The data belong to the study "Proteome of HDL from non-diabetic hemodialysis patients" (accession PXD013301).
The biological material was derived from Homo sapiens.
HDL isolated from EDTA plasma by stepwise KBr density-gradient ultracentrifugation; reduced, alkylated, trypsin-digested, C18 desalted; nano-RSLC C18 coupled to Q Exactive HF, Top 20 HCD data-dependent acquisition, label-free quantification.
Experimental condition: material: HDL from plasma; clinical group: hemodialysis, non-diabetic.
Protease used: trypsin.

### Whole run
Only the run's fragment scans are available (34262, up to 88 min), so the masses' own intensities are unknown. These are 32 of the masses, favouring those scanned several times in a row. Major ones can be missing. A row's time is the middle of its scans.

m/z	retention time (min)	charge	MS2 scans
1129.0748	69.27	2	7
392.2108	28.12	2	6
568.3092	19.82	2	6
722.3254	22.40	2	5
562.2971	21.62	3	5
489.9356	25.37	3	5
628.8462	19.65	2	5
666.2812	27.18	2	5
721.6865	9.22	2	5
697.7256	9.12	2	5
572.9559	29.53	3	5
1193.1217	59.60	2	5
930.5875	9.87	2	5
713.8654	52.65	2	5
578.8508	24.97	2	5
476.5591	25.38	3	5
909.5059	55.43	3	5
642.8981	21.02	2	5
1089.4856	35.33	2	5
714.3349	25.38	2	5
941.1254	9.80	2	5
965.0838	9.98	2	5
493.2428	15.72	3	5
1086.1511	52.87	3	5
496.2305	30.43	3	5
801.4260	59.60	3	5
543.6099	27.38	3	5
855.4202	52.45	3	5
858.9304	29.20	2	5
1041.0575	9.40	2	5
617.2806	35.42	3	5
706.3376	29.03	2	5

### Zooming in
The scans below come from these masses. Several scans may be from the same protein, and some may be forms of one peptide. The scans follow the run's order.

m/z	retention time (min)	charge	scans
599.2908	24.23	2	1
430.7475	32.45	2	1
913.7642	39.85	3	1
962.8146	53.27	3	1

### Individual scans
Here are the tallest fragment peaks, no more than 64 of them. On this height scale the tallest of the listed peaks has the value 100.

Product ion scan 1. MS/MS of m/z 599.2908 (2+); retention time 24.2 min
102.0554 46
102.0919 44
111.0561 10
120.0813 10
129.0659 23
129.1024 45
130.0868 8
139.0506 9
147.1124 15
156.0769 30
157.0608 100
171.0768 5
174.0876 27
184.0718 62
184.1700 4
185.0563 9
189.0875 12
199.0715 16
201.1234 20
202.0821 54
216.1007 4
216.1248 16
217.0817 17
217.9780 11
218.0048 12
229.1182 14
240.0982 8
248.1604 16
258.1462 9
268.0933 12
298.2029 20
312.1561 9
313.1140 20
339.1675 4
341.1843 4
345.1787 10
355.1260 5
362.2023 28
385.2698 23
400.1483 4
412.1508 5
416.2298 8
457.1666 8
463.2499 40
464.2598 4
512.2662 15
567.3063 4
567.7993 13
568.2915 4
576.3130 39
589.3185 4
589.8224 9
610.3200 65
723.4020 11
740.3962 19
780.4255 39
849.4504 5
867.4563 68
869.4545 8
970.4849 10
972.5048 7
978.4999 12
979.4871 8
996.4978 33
Proposed peptides: {"[Carbamidomethyl]-GSESGIFTNTK": "moderate"}
Fragment matches:
102.0554	immonium E
120.0813	immonium F
129.1024	y1-H2O
130.0868	y1-NH3
147.1124	y1
174.0876	a2
184.0718	b2-H2O
189.0875	internal-SE-CO
199.0715	internal-SE-H2O
202.0821	b2
217.0817	internal-SE
248.1604	y2
258.1462	internal-SGI
313.1140	b3-H2O
345.1787	y3-NH3
362.2023	y3
400.1483	b4-H2O
457.1666	b5-H2O
463.2499	y4
610.3200	y5
723.4020	y6
780.4255	y7
849.4504	y8-H2O
867.4563	y8
996.4978	y9

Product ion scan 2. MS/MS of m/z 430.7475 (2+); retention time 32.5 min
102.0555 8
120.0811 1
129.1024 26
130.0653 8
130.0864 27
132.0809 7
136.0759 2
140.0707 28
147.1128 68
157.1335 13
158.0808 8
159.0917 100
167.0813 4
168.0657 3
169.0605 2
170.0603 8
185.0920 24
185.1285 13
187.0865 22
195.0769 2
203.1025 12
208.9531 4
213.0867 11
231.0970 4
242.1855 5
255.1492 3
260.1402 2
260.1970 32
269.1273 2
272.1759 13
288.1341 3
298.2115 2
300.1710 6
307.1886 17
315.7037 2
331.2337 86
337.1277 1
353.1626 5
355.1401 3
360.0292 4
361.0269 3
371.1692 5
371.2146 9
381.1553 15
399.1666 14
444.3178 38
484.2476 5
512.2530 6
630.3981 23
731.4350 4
Proposed peptides: {"ETWIALK": "very high"}
Fragment matches:
102.0555	a1
129.1024	y1-H2O
130.0864	y1-NH3
147.1128	y1
157.1335	internal-IA-CO
159.0917	immonium W
185.1285	internal-IA
203.1025	a2
213.0867	b2-H2O
231.0970	b2
242.1855	y2-H2O
260.1402	internal-TW-CO
260.1970	y2
272.1759	internal-WI-CO
288.1341	internal-TW
298.2115	internal-IAL
300.1710	internal-WI
307.1886	y5-NH3++
315.7037	y5++
331.2337	y3
399.1666	b3-H2O
444.3178	y4
512.2530	b4-H2O
630.3981	y5

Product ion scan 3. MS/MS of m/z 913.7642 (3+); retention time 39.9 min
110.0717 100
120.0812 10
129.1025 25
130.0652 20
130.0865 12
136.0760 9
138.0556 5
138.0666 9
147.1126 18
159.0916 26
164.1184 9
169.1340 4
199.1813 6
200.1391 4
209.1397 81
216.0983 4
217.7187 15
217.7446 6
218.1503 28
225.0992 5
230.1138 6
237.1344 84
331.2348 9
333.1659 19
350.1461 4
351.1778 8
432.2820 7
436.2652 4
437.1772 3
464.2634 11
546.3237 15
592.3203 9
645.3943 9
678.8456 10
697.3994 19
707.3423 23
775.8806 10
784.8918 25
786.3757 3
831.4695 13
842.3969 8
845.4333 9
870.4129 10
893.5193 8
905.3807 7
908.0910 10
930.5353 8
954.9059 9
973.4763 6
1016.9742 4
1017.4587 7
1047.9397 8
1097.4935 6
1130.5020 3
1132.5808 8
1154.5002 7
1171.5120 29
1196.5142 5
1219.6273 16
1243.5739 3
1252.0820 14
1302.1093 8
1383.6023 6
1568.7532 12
Proposed peptides: {"HVNLQDYWDPDHSSDVWVNTLAK": "very high"}
Fragment matches:
110.0717	immonium H
129.1025	y1-H2O
130.0865	y1-NH3
136.0760	immonium Y
147.1126	y1
159.0916	immonium W
200.1391	y2-H2O
209.1397	a2
216.0983	internal-NT
218.1503	y2
225.0992	internal-HS
237.1344	b2
331.2348	y3
333.1659	b3-H2O
350.1461	internal-PDH
351.1778	b3
432.2820	y4
436.2652	a4
437.1772	internal-PDHS
464.2634	b4
546.3237	y5
592.3203	b5
645.3943	y6
678.8456	y12++
707.3423	b6
775.8806	y14-H2O++
784.8918	y14++
831.4695	y7
842.3969	y15++
870.4129	b7
905.3807	b15++
908.0910	p-NH3+++
930.5353	y8
954.9059	b16++
1016.9742	y17++
1047.9397	b17++
1097.4935	b18++
1132.5808	y10
1154.5002	b19++
1171.5120	b9
1196.5142	b20-NH3++
1219.6273	y11
1243.5739	y21-NH3++
1252.0820	y21++
1383.6023	b11
1568.7532	y14

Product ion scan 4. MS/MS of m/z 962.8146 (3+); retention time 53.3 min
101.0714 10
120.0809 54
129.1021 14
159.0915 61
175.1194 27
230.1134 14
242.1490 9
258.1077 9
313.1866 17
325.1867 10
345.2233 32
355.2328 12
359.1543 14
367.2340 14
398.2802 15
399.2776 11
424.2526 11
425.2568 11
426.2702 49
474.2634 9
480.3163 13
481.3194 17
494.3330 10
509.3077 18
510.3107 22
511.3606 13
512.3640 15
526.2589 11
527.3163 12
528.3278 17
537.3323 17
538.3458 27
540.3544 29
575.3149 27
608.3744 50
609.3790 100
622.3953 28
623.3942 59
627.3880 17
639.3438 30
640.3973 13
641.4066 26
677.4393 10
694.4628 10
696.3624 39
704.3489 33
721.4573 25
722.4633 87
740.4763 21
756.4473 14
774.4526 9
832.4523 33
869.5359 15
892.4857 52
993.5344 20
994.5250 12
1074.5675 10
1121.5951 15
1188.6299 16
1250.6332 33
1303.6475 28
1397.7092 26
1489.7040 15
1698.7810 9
Proposed peptides: no peptide assigned

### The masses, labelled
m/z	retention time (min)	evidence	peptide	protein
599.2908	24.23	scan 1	[Carbamidomethyl]-GSESGIFTNTK (uncertain)	FGA, if the peptide is right
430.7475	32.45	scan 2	ETWIALK	C3orf85
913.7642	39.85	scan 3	HVNLQDYWDPDHSSDVWVNTLAK	C3orf85
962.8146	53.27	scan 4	not assigned	-

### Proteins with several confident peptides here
- Scans 2 and 3: 2 peptides of Uncharacterized protein C3orf85 (C3orf85, A0A1B0GTC6). These scans cover residues 38-60 and 64-70 of its 90 residues.